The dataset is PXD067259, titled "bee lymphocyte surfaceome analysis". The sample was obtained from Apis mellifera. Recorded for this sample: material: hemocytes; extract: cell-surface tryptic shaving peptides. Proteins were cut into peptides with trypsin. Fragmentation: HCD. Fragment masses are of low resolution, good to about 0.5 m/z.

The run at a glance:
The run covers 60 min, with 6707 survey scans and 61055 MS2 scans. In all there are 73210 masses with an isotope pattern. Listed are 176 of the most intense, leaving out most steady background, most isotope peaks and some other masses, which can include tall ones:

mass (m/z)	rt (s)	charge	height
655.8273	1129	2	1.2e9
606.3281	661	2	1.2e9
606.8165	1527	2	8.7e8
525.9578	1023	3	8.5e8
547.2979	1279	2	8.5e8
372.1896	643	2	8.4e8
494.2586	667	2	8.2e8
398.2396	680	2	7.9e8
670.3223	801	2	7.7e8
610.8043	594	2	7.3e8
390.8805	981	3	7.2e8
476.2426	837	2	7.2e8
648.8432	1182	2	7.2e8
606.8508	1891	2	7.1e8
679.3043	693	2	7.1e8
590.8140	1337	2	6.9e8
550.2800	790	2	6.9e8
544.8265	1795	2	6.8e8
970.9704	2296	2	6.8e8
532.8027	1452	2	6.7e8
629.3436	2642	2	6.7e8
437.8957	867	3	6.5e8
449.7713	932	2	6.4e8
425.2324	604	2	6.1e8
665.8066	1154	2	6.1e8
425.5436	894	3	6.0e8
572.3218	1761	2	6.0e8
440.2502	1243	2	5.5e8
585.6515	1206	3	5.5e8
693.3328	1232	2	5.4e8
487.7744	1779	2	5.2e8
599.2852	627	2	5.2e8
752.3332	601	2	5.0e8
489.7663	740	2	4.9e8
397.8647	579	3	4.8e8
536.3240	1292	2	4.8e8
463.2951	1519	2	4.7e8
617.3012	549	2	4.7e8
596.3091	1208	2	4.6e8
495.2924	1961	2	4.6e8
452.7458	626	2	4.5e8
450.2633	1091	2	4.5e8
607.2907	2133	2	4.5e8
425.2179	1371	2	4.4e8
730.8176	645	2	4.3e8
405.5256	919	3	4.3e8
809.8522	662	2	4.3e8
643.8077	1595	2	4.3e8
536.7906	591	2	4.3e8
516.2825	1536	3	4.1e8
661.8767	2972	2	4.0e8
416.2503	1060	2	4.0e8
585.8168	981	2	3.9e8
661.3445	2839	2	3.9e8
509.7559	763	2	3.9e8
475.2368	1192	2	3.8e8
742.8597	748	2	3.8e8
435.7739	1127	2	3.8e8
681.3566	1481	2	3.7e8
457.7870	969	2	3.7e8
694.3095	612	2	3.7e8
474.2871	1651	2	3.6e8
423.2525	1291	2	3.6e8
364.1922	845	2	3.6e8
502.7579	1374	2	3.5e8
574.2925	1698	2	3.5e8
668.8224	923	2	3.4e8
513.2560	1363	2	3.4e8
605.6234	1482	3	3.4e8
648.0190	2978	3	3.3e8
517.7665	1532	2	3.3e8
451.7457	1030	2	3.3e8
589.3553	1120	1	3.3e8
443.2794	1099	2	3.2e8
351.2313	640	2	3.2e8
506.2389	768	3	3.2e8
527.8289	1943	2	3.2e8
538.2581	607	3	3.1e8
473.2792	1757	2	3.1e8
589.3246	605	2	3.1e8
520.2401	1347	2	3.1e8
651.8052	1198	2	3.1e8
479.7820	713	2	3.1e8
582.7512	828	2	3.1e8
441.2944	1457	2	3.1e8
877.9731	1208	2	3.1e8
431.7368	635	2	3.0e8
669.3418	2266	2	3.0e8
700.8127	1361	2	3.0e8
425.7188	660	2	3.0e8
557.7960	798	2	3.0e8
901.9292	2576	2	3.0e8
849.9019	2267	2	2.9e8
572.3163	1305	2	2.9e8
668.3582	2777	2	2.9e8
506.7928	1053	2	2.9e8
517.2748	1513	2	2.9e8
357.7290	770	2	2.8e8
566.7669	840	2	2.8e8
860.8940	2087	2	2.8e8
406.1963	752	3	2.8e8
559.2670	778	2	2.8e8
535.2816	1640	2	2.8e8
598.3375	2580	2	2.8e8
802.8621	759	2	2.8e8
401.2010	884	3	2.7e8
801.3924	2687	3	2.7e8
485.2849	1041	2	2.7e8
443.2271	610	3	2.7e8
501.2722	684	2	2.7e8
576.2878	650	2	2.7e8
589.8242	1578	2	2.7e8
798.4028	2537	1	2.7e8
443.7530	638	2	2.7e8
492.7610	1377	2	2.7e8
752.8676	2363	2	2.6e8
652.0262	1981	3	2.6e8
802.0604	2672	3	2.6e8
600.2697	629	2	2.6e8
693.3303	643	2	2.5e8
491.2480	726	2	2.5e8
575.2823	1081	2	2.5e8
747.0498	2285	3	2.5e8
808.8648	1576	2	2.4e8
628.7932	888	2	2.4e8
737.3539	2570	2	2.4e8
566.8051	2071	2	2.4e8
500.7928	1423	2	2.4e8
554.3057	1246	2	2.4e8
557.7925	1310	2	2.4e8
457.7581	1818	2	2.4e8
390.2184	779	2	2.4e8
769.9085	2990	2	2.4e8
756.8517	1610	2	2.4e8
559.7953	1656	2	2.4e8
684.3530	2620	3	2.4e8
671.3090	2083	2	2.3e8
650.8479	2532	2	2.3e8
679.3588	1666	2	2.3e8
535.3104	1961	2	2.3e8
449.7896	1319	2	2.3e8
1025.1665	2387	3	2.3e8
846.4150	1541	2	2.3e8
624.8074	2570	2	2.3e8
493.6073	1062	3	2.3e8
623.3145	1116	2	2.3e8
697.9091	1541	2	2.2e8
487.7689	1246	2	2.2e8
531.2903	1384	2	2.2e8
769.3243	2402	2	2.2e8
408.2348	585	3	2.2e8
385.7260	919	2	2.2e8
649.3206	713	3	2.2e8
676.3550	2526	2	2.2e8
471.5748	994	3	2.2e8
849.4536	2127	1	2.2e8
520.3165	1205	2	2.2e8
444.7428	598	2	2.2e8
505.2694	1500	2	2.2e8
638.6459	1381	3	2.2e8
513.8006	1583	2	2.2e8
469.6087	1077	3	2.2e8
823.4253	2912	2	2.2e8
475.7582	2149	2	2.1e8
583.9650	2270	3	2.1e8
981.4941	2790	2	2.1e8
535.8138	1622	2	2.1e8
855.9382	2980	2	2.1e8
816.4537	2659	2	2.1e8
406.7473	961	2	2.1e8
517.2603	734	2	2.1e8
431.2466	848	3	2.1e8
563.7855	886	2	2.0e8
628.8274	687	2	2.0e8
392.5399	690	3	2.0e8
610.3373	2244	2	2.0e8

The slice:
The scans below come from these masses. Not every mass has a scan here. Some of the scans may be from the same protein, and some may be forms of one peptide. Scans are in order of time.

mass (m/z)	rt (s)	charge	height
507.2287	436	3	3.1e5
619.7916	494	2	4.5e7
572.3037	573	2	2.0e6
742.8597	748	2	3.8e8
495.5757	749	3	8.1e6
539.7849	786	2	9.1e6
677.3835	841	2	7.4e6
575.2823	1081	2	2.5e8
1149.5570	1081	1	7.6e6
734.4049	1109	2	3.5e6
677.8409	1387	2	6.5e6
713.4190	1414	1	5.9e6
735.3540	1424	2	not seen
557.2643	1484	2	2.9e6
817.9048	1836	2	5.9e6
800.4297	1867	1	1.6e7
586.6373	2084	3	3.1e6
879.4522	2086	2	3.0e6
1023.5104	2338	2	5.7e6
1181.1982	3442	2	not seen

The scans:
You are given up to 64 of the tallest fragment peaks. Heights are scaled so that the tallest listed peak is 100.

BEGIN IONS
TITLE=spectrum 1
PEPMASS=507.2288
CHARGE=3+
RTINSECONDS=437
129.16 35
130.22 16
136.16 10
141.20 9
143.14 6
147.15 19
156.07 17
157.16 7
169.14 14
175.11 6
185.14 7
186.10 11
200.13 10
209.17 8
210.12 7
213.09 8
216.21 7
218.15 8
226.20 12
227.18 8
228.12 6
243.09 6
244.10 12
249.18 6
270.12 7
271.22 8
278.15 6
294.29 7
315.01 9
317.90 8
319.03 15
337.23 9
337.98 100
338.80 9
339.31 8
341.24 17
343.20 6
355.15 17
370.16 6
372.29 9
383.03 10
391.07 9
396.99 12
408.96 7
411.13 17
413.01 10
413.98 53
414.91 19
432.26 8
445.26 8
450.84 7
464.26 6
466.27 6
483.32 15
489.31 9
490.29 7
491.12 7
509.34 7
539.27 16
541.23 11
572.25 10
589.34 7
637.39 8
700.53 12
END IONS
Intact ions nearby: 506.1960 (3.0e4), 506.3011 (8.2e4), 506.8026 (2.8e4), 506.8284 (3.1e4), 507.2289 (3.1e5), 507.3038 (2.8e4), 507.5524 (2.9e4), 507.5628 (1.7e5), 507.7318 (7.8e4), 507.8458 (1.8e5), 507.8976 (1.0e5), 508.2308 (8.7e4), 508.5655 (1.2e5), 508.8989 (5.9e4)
Peptide call: no reliable match

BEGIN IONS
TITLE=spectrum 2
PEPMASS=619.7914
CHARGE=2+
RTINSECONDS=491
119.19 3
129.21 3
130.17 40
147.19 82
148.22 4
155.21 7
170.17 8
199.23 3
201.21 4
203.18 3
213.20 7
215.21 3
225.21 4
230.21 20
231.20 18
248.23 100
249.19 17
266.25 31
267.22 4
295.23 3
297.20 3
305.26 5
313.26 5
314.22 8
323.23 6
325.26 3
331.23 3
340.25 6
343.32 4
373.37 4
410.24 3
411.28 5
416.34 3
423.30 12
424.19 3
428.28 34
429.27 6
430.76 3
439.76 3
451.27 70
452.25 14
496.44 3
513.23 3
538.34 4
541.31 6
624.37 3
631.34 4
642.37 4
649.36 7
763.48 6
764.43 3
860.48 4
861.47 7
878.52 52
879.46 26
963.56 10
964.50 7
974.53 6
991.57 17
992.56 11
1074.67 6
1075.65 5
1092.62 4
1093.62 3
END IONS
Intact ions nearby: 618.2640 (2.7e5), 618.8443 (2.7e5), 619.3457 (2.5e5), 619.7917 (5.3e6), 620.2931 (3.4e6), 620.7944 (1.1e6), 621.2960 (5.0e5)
Peptide call: HQGQPTNDITQ - confident
From: Hexamerin 110 (Hex110, A0A7M6UMR7)
Fragment ions:
  129.21 y1-18
  130.17 y1-17
  147.19 y1
  230.21 y2-18
  248.23 y2
  266.25 b2
  295.23 a3
  305.26 b3-18
  323.23 b3
  343.32 y3-18
  423.30 a4
  451.27 b4
  452.25 b4 isotope
  631.34 b6-18
  649.36 b6
  763.48 b7
  764.43 b7 isotope
  860.48 b8-18
  861.47 b8-17
  878.52 b8
  879.46 b8 isotope
  963.56 a9
  974.53 b9-17
  991.57 b9
  992.56 b9 isotope
  1074.67 b10-18
  1092.62 b10
  1093.62 b10 isotope

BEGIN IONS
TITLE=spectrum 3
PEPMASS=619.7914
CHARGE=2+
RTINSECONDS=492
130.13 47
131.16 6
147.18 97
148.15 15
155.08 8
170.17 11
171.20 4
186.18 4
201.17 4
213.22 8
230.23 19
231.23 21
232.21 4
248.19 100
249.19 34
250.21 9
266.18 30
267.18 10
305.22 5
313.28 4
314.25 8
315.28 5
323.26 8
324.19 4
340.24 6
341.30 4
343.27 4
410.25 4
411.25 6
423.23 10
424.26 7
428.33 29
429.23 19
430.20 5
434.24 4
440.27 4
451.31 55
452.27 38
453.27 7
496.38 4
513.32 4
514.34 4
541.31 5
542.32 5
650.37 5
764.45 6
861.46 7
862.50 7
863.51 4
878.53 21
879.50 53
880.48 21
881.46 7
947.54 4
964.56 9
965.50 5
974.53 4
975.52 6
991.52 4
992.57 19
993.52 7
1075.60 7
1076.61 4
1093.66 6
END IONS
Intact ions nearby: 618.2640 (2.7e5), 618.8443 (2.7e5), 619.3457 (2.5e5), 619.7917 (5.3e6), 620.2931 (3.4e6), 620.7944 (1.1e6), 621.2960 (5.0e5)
Same precursor as scan 2 and at about the same time. Recurring here: scan 2's b2, b3, b4, b8, b9, y1 and y2.
Peptide call: HQGQPTNDITQ - confident
From: Hexamerin 110 (Hex110, A0A7M6UMR7)
Fragment ions:
  130.13 y1-17
  147.18 y1
  230.23 y2-18
  231.23 y2-17
  248.19 y2
  266.18 b2
  305.22 b3-18
  323.26 b3
  343.27 y3-18
  423.23 a4
  434.24 b4-17
  451.31 b4
  861.46 b8-17
  878.53 b8
  974.53 b9-17
  991.52 b9
  1075.60 b10-17
  1076.61 b10-17 isotope

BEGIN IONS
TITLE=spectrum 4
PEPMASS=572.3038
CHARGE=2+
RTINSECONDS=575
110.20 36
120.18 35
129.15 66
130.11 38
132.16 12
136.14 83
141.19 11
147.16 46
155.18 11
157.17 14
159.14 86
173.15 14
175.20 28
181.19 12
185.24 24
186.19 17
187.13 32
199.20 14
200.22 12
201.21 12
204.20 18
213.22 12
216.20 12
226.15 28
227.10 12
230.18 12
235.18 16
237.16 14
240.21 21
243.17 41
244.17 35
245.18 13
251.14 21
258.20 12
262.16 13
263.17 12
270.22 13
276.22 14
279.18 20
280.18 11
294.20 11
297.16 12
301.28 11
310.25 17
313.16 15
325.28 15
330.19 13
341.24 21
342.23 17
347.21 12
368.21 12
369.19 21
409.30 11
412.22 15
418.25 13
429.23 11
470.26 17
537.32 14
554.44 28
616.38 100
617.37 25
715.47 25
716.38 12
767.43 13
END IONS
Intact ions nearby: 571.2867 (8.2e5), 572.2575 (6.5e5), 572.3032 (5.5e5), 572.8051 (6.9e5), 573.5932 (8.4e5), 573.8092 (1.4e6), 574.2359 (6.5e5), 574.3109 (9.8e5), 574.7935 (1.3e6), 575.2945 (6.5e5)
Peptide call: SVNQVPTAAEK - confident
From: Fasciclin-1 isoform X5 (LOC411344, A0A7M7MN20)
Fragment ions:
  129.15 y1-18
  147.16 y1
  159.14 a2
  187.13 b2
  258.20 y2-18
  276.22 y2
  301.28 b3
  330.19 y3-17
  347.21 y3
  412.22 b4-17
  418.25 y4
  429.23 b4
  616.38 y6
  617.37 y6 isotope
  715.47 y7
  716.38 y7 isotope

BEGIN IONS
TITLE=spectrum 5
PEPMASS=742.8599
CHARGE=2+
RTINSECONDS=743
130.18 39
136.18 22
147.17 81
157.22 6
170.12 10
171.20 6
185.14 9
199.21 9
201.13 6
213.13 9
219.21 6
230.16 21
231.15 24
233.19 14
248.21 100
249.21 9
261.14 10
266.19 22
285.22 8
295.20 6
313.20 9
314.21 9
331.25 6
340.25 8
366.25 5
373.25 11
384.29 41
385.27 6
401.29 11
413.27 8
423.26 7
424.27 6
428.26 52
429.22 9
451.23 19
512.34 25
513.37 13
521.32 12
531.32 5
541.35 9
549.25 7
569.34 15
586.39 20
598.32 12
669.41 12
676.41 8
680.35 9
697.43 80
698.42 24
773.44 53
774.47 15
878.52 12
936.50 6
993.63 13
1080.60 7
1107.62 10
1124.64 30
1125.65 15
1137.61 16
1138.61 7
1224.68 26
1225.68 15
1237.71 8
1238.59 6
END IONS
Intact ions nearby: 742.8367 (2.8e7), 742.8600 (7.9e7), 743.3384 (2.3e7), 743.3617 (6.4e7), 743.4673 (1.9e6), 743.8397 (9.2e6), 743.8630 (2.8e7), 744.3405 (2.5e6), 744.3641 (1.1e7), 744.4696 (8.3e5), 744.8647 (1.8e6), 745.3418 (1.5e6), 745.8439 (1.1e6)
Compared with scan 2, the neutral mass is about 246.14 Da heavier. Shared peaks include scan 2's y1 and y2. Shifted by that mass: scan 2's b2 to 512.34 (b4 here), b3 to 569.34 (b5 here), b4 to 697.43 (b6 here), b8 to 1124.64 (b10 here), b9 to 1237.71 (b11 here).
Peptide call: VFHQGQPTNDITQ - confident
From: Hexamerin 110 (Hex110, A0A7M6UMR7)
Fragment ions:
  147.17 y1
  219.21 a2
  230.16 y2-18 or b2-17
  231.15 y2-17
  248.21 y2
  366.25 b3-18
  384.29 b3
  385.27 b3 isotope
  512.34 b4
  541.35 a5
  569.34 b5
  669.41 a6
  680.35 b6-17
  697.43 b6
  698.42 b6 isotope
  878.52 b8-17
  1107.62 b10-17
  1124.64 b10
  1125.65 b10 isotope
  1237.71 b11

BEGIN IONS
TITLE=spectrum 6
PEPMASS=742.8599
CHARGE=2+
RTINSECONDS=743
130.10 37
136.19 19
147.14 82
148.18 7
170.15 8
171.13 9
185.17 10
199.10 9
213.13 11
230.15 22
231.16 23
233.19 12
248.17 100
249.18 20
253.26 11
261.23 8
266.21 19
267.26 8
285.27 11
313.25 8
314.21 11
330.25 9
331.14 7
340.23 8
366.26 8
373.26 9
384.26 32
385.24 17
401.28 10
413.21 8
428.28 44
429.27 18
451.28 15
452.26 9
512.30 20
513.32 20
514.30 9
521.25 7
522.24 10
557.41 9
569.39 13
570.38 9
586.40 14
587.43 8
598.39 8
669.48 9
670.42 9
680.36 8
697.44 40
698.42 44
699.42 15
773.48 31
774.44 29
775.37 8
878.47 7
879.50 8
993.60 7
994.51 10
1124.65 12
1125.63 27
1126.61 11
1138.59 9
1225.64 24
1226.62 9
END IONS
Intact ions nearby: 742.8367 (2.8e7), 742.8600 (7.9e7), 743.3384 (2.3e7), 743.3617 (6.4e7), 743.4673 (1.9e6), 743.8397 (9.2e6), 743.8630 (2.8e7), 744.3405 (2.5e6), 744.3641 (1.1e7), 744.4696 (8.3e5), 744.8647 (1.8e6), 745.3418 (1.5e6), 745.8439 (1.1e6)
Same precursor as scan 5 and at about the same time. Recurring here: scan 5's b3, b4, b5, b6, b10, y1 and y2.
Peptide call: VFHQGQPTNDITQ - confident
From: Hexamerin 110 (Hex110, A0A7M6UMR7)
Fragment ions:
  130.10 y1-17
  147.14 y1
  230.15 y2-18 or b2-17
  231.16 y2-17
  248.17 y2
  340.23 b6-18^2+
  366.26 b3-18
  384.26 b3
  512.30 b4
  569.39 b5
  680.36 b6-17
  697.44 b6
  878.47 b8-17
  1124.65 b10

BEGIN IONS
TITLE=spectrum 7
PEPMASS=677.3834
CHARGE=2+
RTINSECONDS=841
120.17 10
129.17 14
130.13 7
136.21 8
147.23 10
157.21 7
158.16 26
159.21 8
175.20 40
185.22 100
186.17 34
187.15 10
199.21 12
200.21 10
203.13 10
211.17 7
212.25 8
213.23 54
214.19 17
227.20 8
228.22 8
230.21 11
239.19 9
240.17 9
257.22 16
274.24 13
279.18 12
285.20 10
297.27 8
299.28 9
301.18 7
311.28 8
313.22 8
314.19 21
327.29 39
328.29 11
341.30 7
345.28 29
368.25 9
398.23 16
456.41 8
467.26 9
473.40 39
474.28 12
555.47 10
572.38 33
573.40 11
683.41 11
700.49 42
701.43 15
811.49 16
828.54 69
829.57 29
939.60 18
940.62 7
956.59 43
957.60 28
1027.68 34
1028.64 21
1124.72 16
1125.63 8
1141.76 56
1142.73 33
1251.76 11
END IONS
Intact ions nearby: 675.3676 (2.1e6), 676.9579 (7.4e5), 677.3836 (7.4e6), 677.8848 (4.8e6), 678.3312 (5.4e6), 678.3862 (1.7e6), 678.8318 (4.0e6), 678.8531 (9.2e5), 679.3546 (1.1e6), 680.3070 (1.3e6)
Peptide call: LVNAQQQVQAVR - confident
From: Hexamerin 110 (Hex110, A0A7M6UMR7)
Fragment ions:
  157.21 y1-18
  158.16 y1-17
  175.20 y1
  185.22 a2
  213.23 b2
  257.22 y2-17
  274.24 y2
  299.28 a3
  327.29 b3
  345.28 y3
  398.23 b4
  456.41 y4-17
  473.40 y4
  474.28 y4 isotope
  555.47 y5-17
  572.38 y5
  573.40 y5 isotope
  683.41 y6-17
  700.49 y6
  701.43 y6 isotope
  811.49 y7-17
  828.54 y7
  829.57 y7 isotope
  939.60 y8-17
  940.62 y8-17 isotope
  956.59 y8
  957.60 y8 isotope
  1027.68 y9
  1028.64 y9 isotope
  1124.72 y10-17
  1125.63 y10-17 isotope
  1141.76 y10
  1142.73 y10 isotope

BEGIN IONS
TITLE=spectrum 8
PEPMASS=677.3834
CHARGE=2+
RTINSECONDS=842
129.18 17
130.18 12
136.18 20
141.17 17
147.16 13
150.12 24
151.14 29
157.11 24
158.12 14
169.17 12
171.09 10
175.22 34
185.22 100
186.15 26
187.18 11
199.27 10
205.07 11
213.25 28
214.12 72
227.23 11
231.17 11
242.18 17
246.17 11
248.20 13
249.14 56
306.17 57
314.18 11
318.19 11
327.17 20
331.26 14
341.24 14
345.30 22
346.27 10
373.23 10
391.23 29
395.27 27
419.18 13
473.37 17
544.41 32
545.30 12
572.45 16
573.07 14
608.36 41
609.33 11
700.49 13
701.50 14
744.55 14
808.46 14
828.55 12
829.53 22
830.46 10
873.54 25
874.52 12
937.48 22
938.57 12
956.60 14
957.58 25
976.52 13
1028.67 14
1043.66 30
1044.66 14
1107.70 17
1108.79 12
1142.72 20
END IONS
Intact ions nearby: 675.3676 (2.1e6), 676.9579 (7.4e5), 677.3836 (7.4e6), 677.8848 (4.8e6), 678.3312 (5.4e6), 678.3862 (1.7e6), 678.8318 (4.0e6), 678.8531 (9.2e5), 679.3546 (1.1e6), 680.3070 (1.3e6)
The same precursor as scan 7 and at about the same time. The peaks in common include that scan's b3, y1, y3, y4, y5, y6, y7 and y8.
Peptide call: LVNAQQQVQAVR - confident
From: Hexamerin 110 (Hex110, A0A7M6UMR7)
Fragment ions:
  157.11 y1-18
  175.22 y1
  185.22 a2
  213.25 b2
  327.17 b3
  345.30 y3
  473.37 y4
  572.45 y5
  700.49 y6
  828.55 y7
  956.60 y8

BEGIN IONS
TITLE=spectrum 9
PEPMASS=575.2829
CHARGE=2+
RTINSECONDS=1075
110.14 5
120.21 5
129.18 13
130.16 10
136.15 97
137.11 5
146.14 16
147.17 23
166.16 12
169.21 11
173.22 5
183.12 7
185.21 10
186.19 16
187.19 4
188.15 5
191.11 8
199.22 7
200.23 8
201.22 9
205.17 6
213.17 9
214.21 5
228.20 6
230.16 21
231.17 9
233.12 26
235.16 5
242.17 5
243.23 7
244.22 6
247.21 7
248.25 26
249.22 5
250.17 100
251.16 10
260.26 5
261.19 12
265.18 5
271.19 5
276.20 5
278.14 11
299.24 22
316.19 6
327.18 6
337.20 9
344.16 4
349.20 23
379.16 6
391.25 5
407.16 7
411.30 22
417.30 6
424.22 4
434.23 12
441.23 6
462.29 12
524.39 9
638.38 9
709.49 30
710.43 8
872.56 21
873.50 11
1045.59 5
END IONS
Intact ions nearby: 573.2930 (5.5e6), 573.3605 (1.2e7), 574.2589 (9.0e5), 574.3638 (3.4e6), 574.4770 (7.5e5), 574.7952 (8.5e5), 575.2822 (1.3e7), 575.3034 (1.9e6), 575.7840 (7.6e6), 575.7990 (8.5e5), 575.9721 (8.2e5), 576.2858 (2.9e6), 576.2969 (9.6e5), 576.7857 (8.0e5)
Peptide call: NYYANLYTK - confident
From: Hexamerin 110 (Hex110, A0A7M6UMR7)
Fragment ions:
  129.18 y1-18
  136.15 immonium Y
  147.17 y1
  230.16 y2-18
  248.25 y2
  250.17 a2
  260.26 b2-18
  261.19 b2-17
  278.14 b2
  411.30 y3
  424.22 b3-17
  441.23 b3
  524.39 y4
  638.38 y5
  709.49 y6
  710.43 y6 isotope
  872.56 y7
  873.50 y7 isotope

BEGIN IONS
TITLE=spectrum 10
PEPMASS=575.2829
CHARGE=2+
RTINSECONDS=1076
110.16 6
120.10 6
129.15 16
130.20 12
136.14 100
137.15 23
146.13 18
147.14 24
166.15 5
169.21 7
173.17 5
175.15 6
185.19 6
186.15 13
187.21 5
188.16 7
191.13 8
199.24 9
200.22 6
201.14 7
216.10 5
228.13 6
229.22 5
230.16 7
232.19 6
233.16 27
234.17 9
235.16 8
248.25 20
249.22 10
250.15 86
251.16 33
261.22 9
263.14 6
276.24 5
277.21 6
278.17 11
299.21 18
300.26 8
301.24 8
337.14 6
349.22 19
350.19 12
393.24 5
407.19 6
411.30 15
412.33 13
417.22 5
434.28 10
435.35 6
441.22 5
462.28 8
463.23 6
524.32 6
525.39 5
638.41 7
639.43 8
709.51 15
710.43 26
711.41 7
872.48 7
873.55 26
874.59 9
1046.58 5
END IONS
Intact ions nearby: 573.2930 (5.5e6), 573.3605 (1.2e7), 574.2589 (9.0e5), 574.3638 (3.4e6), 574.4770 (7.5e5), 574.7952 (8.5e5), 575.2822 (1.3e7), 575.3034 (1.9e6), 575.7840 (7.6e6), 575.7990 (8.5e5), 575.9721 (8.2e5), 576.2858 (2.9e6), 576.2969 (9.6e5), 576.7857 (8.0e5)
The same precursor as scan 9 and at about the same time. Shared peaks include scan 9's b3, y1, y2, y3, y4, y5, y6 and y7.
Peptide call: NYYANLYTK - confident
From: Hexamerin 110 (Hex110, A0A7M6UMR7)
Fragment ions:
  129.15 y1-18
  136.14 immonium Y
  147.14 y1
  230.16 y2-18
  248.25 y2
  250.15 a2
  261.22 b2-17
  278.17 b2
  393.24 y3-18
  411.30 y3
  441.22 b3
  524.32 y4
  638.41 y5
  709.51 y6
  872.48 y7

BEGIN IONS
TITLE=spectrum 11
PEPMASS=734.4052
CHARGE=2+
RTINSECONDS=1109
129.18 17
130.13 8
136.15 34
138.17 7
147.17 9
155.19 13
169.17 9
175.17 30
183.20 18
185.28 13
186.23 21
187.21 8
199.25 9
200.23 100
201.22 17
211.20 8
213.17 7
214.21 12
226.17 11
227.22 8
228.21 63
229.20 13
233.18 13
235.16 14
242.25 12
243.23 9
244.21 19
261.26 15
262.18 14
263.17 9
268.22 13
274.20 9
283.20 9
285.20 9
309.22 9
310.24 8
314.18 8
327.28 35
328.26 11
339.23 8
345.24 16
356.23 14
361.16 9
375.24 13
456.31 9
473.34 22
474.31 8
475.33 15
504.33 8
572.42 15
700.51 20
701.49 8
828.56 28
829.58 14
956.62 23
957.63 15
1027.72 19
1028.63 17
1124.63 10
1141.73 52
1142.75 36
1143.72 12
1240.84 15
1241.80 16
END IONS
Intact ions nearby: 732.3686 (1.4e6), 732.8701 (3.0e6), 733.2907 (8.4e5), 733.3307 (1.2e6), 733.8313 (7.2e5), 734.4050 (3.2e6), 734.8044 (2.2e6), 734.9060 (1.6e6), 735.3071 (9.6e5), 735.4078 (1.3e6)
Relative to scan 7, this peptide measures about 114.04 Da heavier. The peaks in common include that scan's y3, y4, y5, y6, y7, y8, y9 and y10. Moved by the same mass: scan 7's b2 to 327.28 (b3 here).
Peptide call: NLVNAQQQVQAVR - confident
From: Hexamerin 110 (Hex110, A0A7M6UMR7)
Fragment ions:
  175.17 y1
  200.23 a2
  211.20 b2-17
  228.21 b2
  274.20 y2
  309.22 b3-18
  327.28 b3
  345.24 y3
  456.31 y4-17
  473.34 y4
  474.31 y4 isotope
  572.42 y5
  700.51 y6
  701.49 y6 isotope
  828.56 y7
  829.58 y7 isotope
  956.62 y8
  957.63 y8 isotope
  1027.72 y9
  1124.63 y10-17
  1141.73 y10
  1142.75 y10 isotope
  1240.84 y11

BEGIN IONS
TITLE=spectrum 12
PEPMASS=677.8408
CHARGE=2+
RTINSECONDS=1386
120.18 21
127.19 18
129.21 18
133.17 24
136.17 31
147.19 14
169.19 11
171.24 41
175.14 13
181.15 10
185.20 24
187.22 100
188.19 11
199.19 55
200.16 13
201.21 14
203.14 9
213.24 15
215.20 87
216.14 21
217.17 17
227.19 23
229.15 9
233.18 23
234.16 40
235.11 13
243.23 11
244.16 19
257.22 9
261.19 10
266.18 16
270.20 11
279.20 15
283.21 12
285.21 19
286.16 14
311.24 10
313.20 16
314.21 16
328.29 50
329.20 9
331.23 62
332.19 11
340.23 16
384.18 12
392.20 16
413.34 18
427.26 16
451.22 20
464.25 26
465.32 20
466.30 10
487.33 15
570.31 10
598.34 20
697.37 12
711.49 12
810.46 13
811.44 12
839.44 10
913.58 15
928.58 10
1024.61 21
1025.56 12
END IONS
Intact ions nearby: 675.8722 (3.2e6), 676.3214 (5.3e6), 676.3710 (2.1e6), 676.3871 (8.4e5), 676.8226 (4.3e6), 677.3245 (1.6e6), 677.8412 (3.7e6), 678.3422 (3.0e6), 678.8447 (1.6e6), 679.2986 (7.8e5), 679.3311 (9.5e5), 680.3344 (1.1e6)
Peptide call: DVLVFHQGQPTN - confident
From: Hexamerin 110 (Hex110, A0A7M6UMR7)
Fragment ions:
  120.18 immonium F
  133.17 y1
  187.22 a2
  215.20 b2
  234.16 y2
  313.20 y3-18
  328.29 b3
  331.23 y3
  427.26 b4
  711.49 b6
  839.44 b7
  928.58 y8
  1024.61 b9
  1025.56 b9 isotope

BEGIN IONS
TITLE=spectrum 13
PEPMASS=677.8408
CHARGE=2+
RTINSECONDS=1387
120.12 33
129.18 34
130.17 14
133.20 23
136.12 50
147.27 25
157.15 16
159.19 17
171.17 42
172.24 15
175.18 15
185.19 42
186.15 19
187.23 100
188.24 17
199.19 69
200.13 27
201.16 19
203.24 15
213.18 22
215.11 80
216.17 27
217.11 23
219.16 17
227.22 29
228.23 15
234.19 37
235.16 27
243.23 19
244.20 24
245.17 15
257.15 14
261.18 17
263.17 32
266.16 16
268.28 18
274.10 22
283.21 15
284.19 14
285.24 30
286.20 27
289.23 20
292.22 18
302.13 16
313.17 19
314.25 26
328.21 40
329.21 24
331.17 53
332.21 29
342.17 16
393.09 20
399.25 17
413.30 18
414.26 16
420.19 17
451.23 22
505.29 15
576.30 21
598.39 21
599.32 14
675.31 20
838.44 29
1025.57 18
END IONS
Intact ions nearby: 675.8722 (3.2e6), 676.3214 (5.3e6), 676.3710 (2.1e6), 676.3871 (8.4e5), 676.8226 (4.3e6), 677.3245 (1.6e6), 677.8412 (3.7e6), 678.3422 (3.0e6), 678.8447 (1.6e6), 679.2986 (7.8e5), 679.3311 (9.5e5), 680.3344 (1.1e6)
Same precursor as scan 12 and at about the same time. The peaks in common include scan 12's b2, b3, y1, y2 and y3.
Peptide call: DVLVFHQGQPTN - confident
From: Hexamerin 110 (Hex110, A0A7M6UMR7)
Fragment ions:
  120.12 immonium F
  133.20 y1
  187.23 a2
  215.11 b2
  234.19 y2
  313.17 y3-18
  328.21 b3
  331.17 y3
  399.25 a4

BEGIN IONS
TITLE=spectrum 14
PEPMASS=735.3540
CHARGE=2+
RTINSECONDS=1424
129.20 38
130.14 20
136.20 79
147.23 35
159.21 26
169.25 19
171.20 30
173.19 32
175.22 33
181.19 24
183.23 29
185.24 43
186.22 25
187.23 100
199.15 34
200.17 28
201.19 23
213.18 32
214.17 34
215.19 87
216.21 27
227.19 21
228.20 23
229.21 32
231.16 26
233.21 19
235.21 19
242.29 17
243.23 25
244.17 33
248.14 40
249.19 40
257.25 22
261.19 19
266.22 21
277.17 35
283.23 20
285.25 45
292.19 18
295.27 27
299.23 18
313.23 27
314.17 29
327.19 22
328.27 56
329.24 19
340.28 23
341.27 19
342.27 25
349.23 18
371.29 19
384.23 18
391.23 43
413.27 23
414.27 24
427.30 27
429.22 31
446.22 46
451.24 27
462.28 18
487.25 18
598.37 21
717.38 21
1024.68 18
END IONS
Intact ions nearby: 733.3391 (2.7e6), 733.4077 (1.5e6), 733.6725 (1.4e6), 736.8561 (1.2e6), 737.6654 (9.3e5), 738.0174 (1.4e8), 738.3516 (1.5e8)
Compared with scan 12, the neutral mass is about 115.03 Da heavier. Shared peaks include scan 12's b2, b3, b4 and b9. Moved by the same mass: scan 12's y1 to 248.14 (y2 here), y2 to 349.23 (y3 here), y3 to 446.22 (y4 here).
Peptide call: DVLVFHQGQPTND - confident
From: Hexamerin 110 (Hex110, A0A7M6UMR7)
Fragment ions:
  187.23 a2
  215.19 b2
  231.16 y2-17
  248.14 y2
  328.27 b3
  349.23 y3
  427.30 b4
  446.22 y4
  1024.68 b9

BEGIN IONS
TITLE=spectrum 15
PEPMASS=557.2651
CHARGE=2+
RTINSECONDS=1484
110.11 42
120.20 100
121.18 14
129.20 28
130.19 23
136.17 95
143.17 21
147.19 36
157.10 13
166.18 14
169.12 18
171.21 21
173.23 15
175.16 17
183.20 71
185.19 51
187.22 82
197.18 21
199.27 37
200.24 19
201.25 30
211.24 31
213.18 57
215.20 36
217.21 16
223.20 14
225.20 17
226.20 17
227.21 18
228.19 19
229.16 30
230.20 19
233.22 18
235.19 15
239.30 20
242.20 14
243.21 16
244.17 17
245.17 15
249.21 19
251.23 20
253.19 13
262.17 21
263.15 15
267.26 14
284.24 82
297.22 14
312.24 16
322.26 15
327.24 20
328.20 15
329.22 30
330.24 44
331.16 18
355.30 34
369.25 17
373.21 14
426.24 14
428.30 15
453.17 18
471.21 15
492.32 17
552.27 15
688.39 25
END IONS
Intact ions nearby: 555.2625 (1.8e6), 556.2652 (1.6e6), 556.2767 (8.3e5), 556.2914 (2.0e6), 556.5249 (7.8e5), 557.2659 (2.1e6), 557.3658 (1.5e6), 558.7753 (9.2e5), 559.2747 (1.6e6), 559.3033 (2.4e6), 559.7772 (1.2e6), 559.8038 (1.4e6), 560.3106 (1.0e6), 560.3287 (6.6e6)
Peptide call: unidentified

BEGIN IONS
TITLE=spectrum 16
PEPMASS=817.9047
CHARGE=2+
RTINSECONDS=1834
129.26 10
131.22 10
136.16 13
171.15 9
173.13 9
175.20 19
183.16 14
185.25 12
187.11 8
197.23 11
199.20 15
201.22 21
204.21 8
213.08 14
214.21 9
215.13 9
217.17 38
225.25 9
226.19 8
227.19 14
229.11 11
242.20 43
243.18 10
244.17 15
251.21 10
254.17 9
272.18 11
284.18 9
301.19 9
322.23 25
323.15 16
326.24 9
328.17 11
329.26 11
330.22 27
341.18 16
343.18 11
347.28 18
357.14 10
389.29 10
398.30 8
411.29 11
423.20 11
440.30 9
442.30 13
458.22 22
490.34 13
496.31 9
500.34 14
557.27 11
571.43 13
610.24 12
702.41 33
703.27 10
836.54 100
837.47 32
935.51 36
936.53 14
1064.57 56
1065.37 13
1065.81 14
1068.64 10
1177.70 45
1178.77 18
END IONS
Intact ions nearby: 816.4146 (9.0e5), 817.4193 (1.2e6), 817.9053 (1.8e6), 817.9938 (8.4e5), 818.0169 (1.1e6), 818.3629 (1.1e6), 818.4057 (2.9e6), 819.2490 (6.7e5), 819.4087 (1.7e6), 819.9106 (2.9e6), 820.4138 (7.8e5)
Peptide call: TDLQIEVPENTYGR - confident
From: Deoxyuridine 5'-triphosphate nucleotidohydrolase (725501, A0A7M7SRM3)
Fragment ions:
  136.16 immonium Y
  175.20 y1
  199.20 b2-18
  215.13 y2-17
  217.17 b2
  330.22 b3
  440.30 b4-18
  458.22 b4
  496.31 y4
  571.43 b5
  610.24 y5
  836.54 y7
  837.47 y7 isotope
  935.51 y8
  936.53 y8 isotope
  1064.57 y9
  1177.70 y10
  1178.77 y10 isotope

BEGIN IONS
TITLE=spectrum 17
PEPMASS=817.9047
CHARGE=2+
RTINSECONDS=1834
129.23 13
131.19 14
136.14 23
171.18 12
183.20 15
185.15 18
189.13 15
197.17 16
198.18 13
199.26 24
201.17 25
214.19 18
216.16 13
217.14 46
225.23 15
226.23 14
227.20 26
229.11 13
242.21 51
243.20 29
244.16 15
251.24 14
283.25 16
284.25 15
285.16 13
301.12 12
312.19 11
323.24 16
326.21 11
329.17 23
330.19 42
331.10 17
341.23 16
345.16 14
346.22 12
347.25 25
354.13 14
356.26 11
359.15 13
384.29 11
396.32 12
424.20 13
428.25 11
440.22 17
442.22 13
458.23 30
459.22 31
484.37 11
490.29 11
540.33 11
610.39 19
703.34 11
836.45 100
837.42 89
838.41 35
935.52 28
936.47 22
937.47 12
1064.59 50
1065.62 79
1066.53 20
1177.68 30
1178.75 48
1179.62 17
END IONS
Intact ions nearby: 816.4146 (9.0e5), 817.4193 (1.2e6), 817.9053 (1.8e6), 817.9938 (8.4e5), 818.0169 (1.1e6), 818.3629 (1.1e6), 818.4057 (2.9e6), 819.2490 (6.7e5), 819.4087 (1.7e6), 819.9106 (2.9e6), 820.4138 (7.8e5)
Same precursor as scan 16 and at about the same time. The peaks in common include that scan's b2, b3, b4, y5, y7, y8, y9 and y10.
Peptide call: TDLQIEVPENTYGR - confident
From: Deoxyuridine 5'-triphosphate nucleotidohydrolase (725501, A0A7M7SRM3)
Fragment ions:
  136.14 immonium Y
  189.13 a2
  214.19 y2-18
  217.14 b2
  312.19 b3-18
  330.19 b3
  440.22 b4-18
  458.23 b4
  610.39 y5
  836.45 y7
  935.52 y8
  936.47 y8 isotope
  1064.59 y9
  1177.68 y10

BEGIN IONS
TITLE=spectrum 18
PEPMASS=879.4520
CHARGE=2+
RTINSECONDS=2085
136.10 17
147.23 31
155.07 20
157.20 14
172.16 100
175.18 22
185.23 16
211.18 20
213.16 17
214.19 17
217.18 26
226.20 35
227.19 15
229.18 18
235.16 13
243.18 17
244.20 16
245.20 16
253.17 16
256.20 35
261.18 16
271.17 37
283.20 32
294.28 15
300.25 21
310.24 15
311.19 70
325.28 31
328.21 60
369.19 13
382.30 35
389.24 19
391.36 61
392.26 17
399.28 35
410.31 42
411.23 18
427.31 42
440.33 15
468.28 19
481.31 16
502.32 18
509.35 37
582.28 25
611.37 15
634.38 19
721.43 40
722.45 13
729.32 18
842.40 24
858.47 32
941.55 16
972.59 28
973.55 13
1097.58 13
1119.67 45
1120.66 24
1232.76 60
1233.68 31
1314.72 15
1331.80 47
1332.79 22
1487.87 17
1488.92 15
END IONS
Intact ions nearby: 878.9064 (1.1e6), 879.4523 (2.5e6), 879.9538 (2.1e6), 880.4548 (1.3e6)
Peptide call: GNVGVVLFNHSNEPFK - confident
From: Deoxyuridine 5'-triphosphate nucleotidohydrolase (725501, A0A7M7SRM3)
Fragment ions:
  147.23 y1
  155.07 b2-17
  172.16 b2
  243.18 a3
  253.17 b3-18
  271.17 b3
  294.28 y2
  300.25 a4
  310.24 b4-18
  311.19 b4-17
  328.21 b4
  391.36 y3
  392.26 y3 isotope
  399.28 a5
  410.31 b5-17
  427.31 b5
  502.32 y4-18
  509.35 b6-17
  634.38 y5
  721.43 y6
  722.45 y6 isotope
  858.47 y7
  972.59 y8
  973.55 y8 isotope
  1119.67 y9
  1120.66 y9 isotope
  1232.76 y10
  1233.68 y10 isotope
  1314.72 y11-17
  1331.80 y11
  1332.79 y11 isotope
  1487.87 y13
  1488.92 y13 isotope

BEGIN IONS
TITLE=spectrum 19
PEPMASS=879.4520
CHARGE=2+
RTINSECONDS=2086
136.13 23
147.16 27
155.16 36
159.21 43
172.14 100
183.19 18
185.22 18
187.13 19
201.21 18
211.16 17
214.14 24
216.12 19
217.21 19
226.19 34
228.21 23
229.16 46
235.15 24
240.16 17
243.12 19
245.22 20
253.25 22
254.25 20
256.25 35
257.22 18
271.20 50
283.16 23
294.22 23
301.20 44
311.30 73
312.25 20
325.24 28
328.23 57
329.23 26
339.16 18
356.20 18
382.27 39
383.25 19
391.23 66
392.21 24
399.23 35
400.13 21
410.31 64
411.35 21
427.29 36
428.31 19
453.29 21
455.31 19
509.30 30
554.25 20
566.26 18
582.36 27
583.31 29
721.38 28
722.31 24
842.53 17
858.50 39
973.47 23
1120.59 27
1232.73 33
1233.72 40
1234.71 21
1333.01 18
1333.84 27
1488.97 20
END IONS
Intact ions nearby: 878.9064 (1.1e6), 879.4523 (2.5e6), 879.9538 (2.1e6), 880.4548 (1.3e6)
Same precursor as scan 18 and at about the same time. Recurring here: that scan's b4, b5, y1, y2, y3, y6, y7 and y10.
Peptide call: GNVGVVLFNHSNEPFK - confident
From: Deoxyuridine 5'-triphosphate nucleotidohydrolase (725501, A0A7M7SRM3)
Fragment ions:
  147.16 y1
  155.16 b2-17
  172.14 b2
  243.12 a3
  253.25 b3-18
  271.20 b3
  294.22 y2
  328.23 b4
  391.23 y3
  392.21 y3 isotope
  410.31 b5-17
  411.35 b5-17 isotope
  427.29 b5
  509.30 b6-17
  721.38 y6
  858.50 y7
  1232.73 y10

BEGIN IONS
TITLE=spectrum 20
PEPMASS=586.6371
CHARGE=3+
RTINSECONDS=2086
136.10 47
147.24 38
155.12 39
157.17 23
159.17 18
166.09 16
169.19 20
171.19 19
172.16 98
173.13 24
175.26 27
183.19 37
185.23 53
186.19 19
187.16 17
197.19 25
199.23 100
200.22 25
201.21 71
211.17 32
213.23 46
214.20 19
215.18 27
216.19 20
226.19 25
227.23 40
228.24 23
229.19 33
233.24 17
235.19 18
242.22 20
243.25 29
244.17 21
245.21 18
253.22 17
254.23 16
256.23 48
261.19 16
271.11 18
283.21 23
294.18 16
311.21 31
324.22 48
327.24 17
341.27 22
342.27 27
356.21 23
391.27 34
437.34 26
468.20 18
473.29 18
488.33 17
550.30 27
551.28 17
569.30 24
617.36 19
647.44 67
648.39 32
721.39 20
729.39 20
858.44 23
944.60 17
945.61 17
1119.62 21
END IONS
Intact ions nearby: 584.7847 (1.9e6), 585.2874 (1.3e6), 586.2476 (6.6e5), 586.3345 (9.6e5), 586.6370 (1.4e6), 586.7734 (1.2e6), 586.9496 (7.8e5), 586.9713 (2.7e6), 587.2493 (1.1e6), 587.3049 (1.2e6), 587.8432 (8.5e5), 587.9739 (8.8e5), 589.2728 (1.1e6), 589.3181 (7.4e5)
The same neutral mass as scan 18, at another charge and at about the same time. Shared peaks include scan 18's b2, b3, y1, y2, y3, y6, y7 and y9.
Peptide call: GNVGVVLFNHSNEPFK - confident
From: Deoxyuridine 5'-triphosphate nucleotidohydrolase (725501, A0A7M7SRM3)
Fragment ions:
  147.24 y1
  155.12 b2-17
  172.16 b2
  243.25 a3
  253.22 b3-18
  271.11 b3
  294.18 y2
  391.27 y3
  721.39 y6
  858.44 y7
  1119.62 y9

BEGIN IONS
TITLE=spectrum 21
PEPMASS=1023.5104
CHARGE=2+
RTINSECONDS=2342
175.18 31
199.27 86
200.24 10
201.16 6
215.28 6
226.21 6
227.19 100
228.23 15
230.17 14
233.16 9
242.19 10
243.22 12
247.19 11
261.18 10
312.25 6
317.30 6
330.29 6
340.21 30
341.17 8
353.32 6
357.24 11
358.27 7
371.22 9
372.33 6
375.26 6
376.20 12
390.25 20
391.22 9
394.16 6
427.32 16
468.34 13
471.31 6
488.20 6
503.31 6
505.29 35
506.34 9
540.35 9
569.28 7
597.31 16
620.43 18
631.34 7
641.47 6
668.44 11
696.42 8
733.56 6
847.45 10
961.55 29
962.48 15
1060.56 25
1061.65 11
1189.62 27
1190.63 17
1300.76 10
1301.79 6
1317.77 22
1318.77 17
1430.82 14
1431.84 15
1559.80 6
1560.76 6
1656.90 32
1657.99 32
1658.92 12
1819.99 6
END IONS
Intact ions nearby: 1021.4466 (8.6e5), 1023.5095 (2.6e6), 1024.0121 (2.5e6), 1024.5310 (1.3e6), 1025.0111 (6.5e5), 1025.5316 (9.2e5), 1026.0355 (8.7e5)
Peptide call: IIYPELQEVNNLDNTDR - confident
From: Deoxyuridine 5'-triphosphate nucleotidohydrolase (725501, A0A7M7SRM3)
Fragment ions:
  175.18 y1
  199.27 a2
  227.19 b2
  390.25 b3
  391.22 y3
  488.20 y4-17
  505.29 y4
  506.34 y4 isotope
  620.43 y5
  733.56 y6
  847.45 y7
  961.55 y8
  962.48 y8 isotope
  1060.56 y9
  1061.65 y9 isotope
  1189.62 y10
  1190.63 y10 isotope
  1317.77 y11
  1318.77 y11 isotope
  1430.82 y12
  1431.84 y12 isotope
  1559.80 y13
  1560.76 y13 isotope
  1656.90 y14
  1657.99 y14 isotope
  1819.99 y15

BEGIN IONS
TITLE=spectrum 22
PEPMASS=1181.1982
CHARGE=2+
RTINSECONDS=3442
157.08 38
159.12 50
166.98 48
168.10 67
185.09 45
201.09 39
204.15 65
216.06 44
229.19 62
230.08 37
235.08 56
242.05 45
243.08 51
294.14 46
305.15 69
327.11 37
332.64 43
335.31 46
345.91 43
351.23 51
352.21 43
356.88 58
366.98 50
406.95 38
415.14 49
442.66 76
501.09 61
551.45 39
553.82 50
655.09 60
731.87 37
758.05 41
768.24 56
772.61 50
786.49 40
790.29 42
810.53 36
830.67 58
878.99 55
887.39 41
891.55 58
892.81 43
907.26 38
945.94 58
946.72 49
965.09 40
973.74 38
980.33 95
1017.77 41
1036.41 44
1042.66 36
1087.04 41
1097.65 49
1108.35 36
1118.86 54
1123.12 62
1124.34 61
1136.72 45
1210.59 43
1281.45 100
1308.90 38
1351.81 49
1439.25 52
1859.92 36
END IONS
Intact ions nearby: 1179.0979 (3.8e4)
Peptide call: unknown

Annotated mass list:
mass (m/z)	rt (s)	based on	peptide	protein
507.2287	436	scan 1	not assigned	-
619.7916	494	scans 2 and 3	HQGQPTNDITQ	Hex110
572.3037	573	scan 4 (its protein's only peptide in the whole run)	SVNQVPTAAEK	Fasciclin-1 isoform X5 (A0A7M7MN20) (rests on one peptide)
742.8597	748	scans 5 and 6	VFHQGQPTNDITQ	Hex110
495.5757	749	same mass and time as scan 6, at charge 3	VFHQGQPTNDITQ	Hex110
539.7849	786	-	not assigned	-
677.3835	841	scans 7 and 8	LVNAQQQVQAVR	Hex110
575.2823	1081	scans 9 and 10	NYYANLYTK	Hex110
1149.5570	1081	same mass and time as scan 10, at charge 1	NYYANLYTK	Hex110
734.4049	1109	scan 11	NLVNAQQQVQAVR	Hex110
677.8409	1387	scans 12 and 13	DVLVFHQGQPTN	Hex110
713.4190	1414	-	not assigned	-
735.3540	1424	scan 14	DVLVFHQGQPTND	Hex110
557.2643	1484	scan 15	not assigned	-
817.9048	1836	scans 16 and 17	TDLQIEVPENTYGR	Deoxyuridine 5'-triphosphate nucleotidohydrolase (A0A7M7SRM3)
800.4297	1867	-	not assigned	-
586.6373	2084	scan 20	GNVGVVLFNHSNEPFK	Deoxyuridine 5'-triphosphate nucleotidohydrolase (A0A7M7SRM3)
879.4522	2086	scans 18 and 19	GNVGVVLFNHSNEPFK	Deoxyuridine 5'-triphosphate nucleotidohydrolase (A0A7M7SRM3)
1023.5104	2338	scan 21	IIYPELQEVNNLDNTDR	Deoxyuridine 5'-triphosphate nucleotidohydrolase (A0A7M7SRM3)
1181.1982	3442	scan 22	not assigned	-

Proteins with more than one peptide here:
- Scans 2, 3, 5, 6, 7, 8, 9, 10, 11, 12, 13 and 14: 7 peptides of Hexamerin 110 (Hex110, A0A7M6UMR7). These scans cover residues 703-724 and 995-1010 of its 1010 residues.
- Scans 16, 17, 18, 19, 20 and 21: 3 peptides of Deoxyuridine 5'-triphosphate nucleotidohydrolase (725501, A0A7M7SRM3). These scans cover residues 47-60, 86-101 and 116-132 of its 143 residues.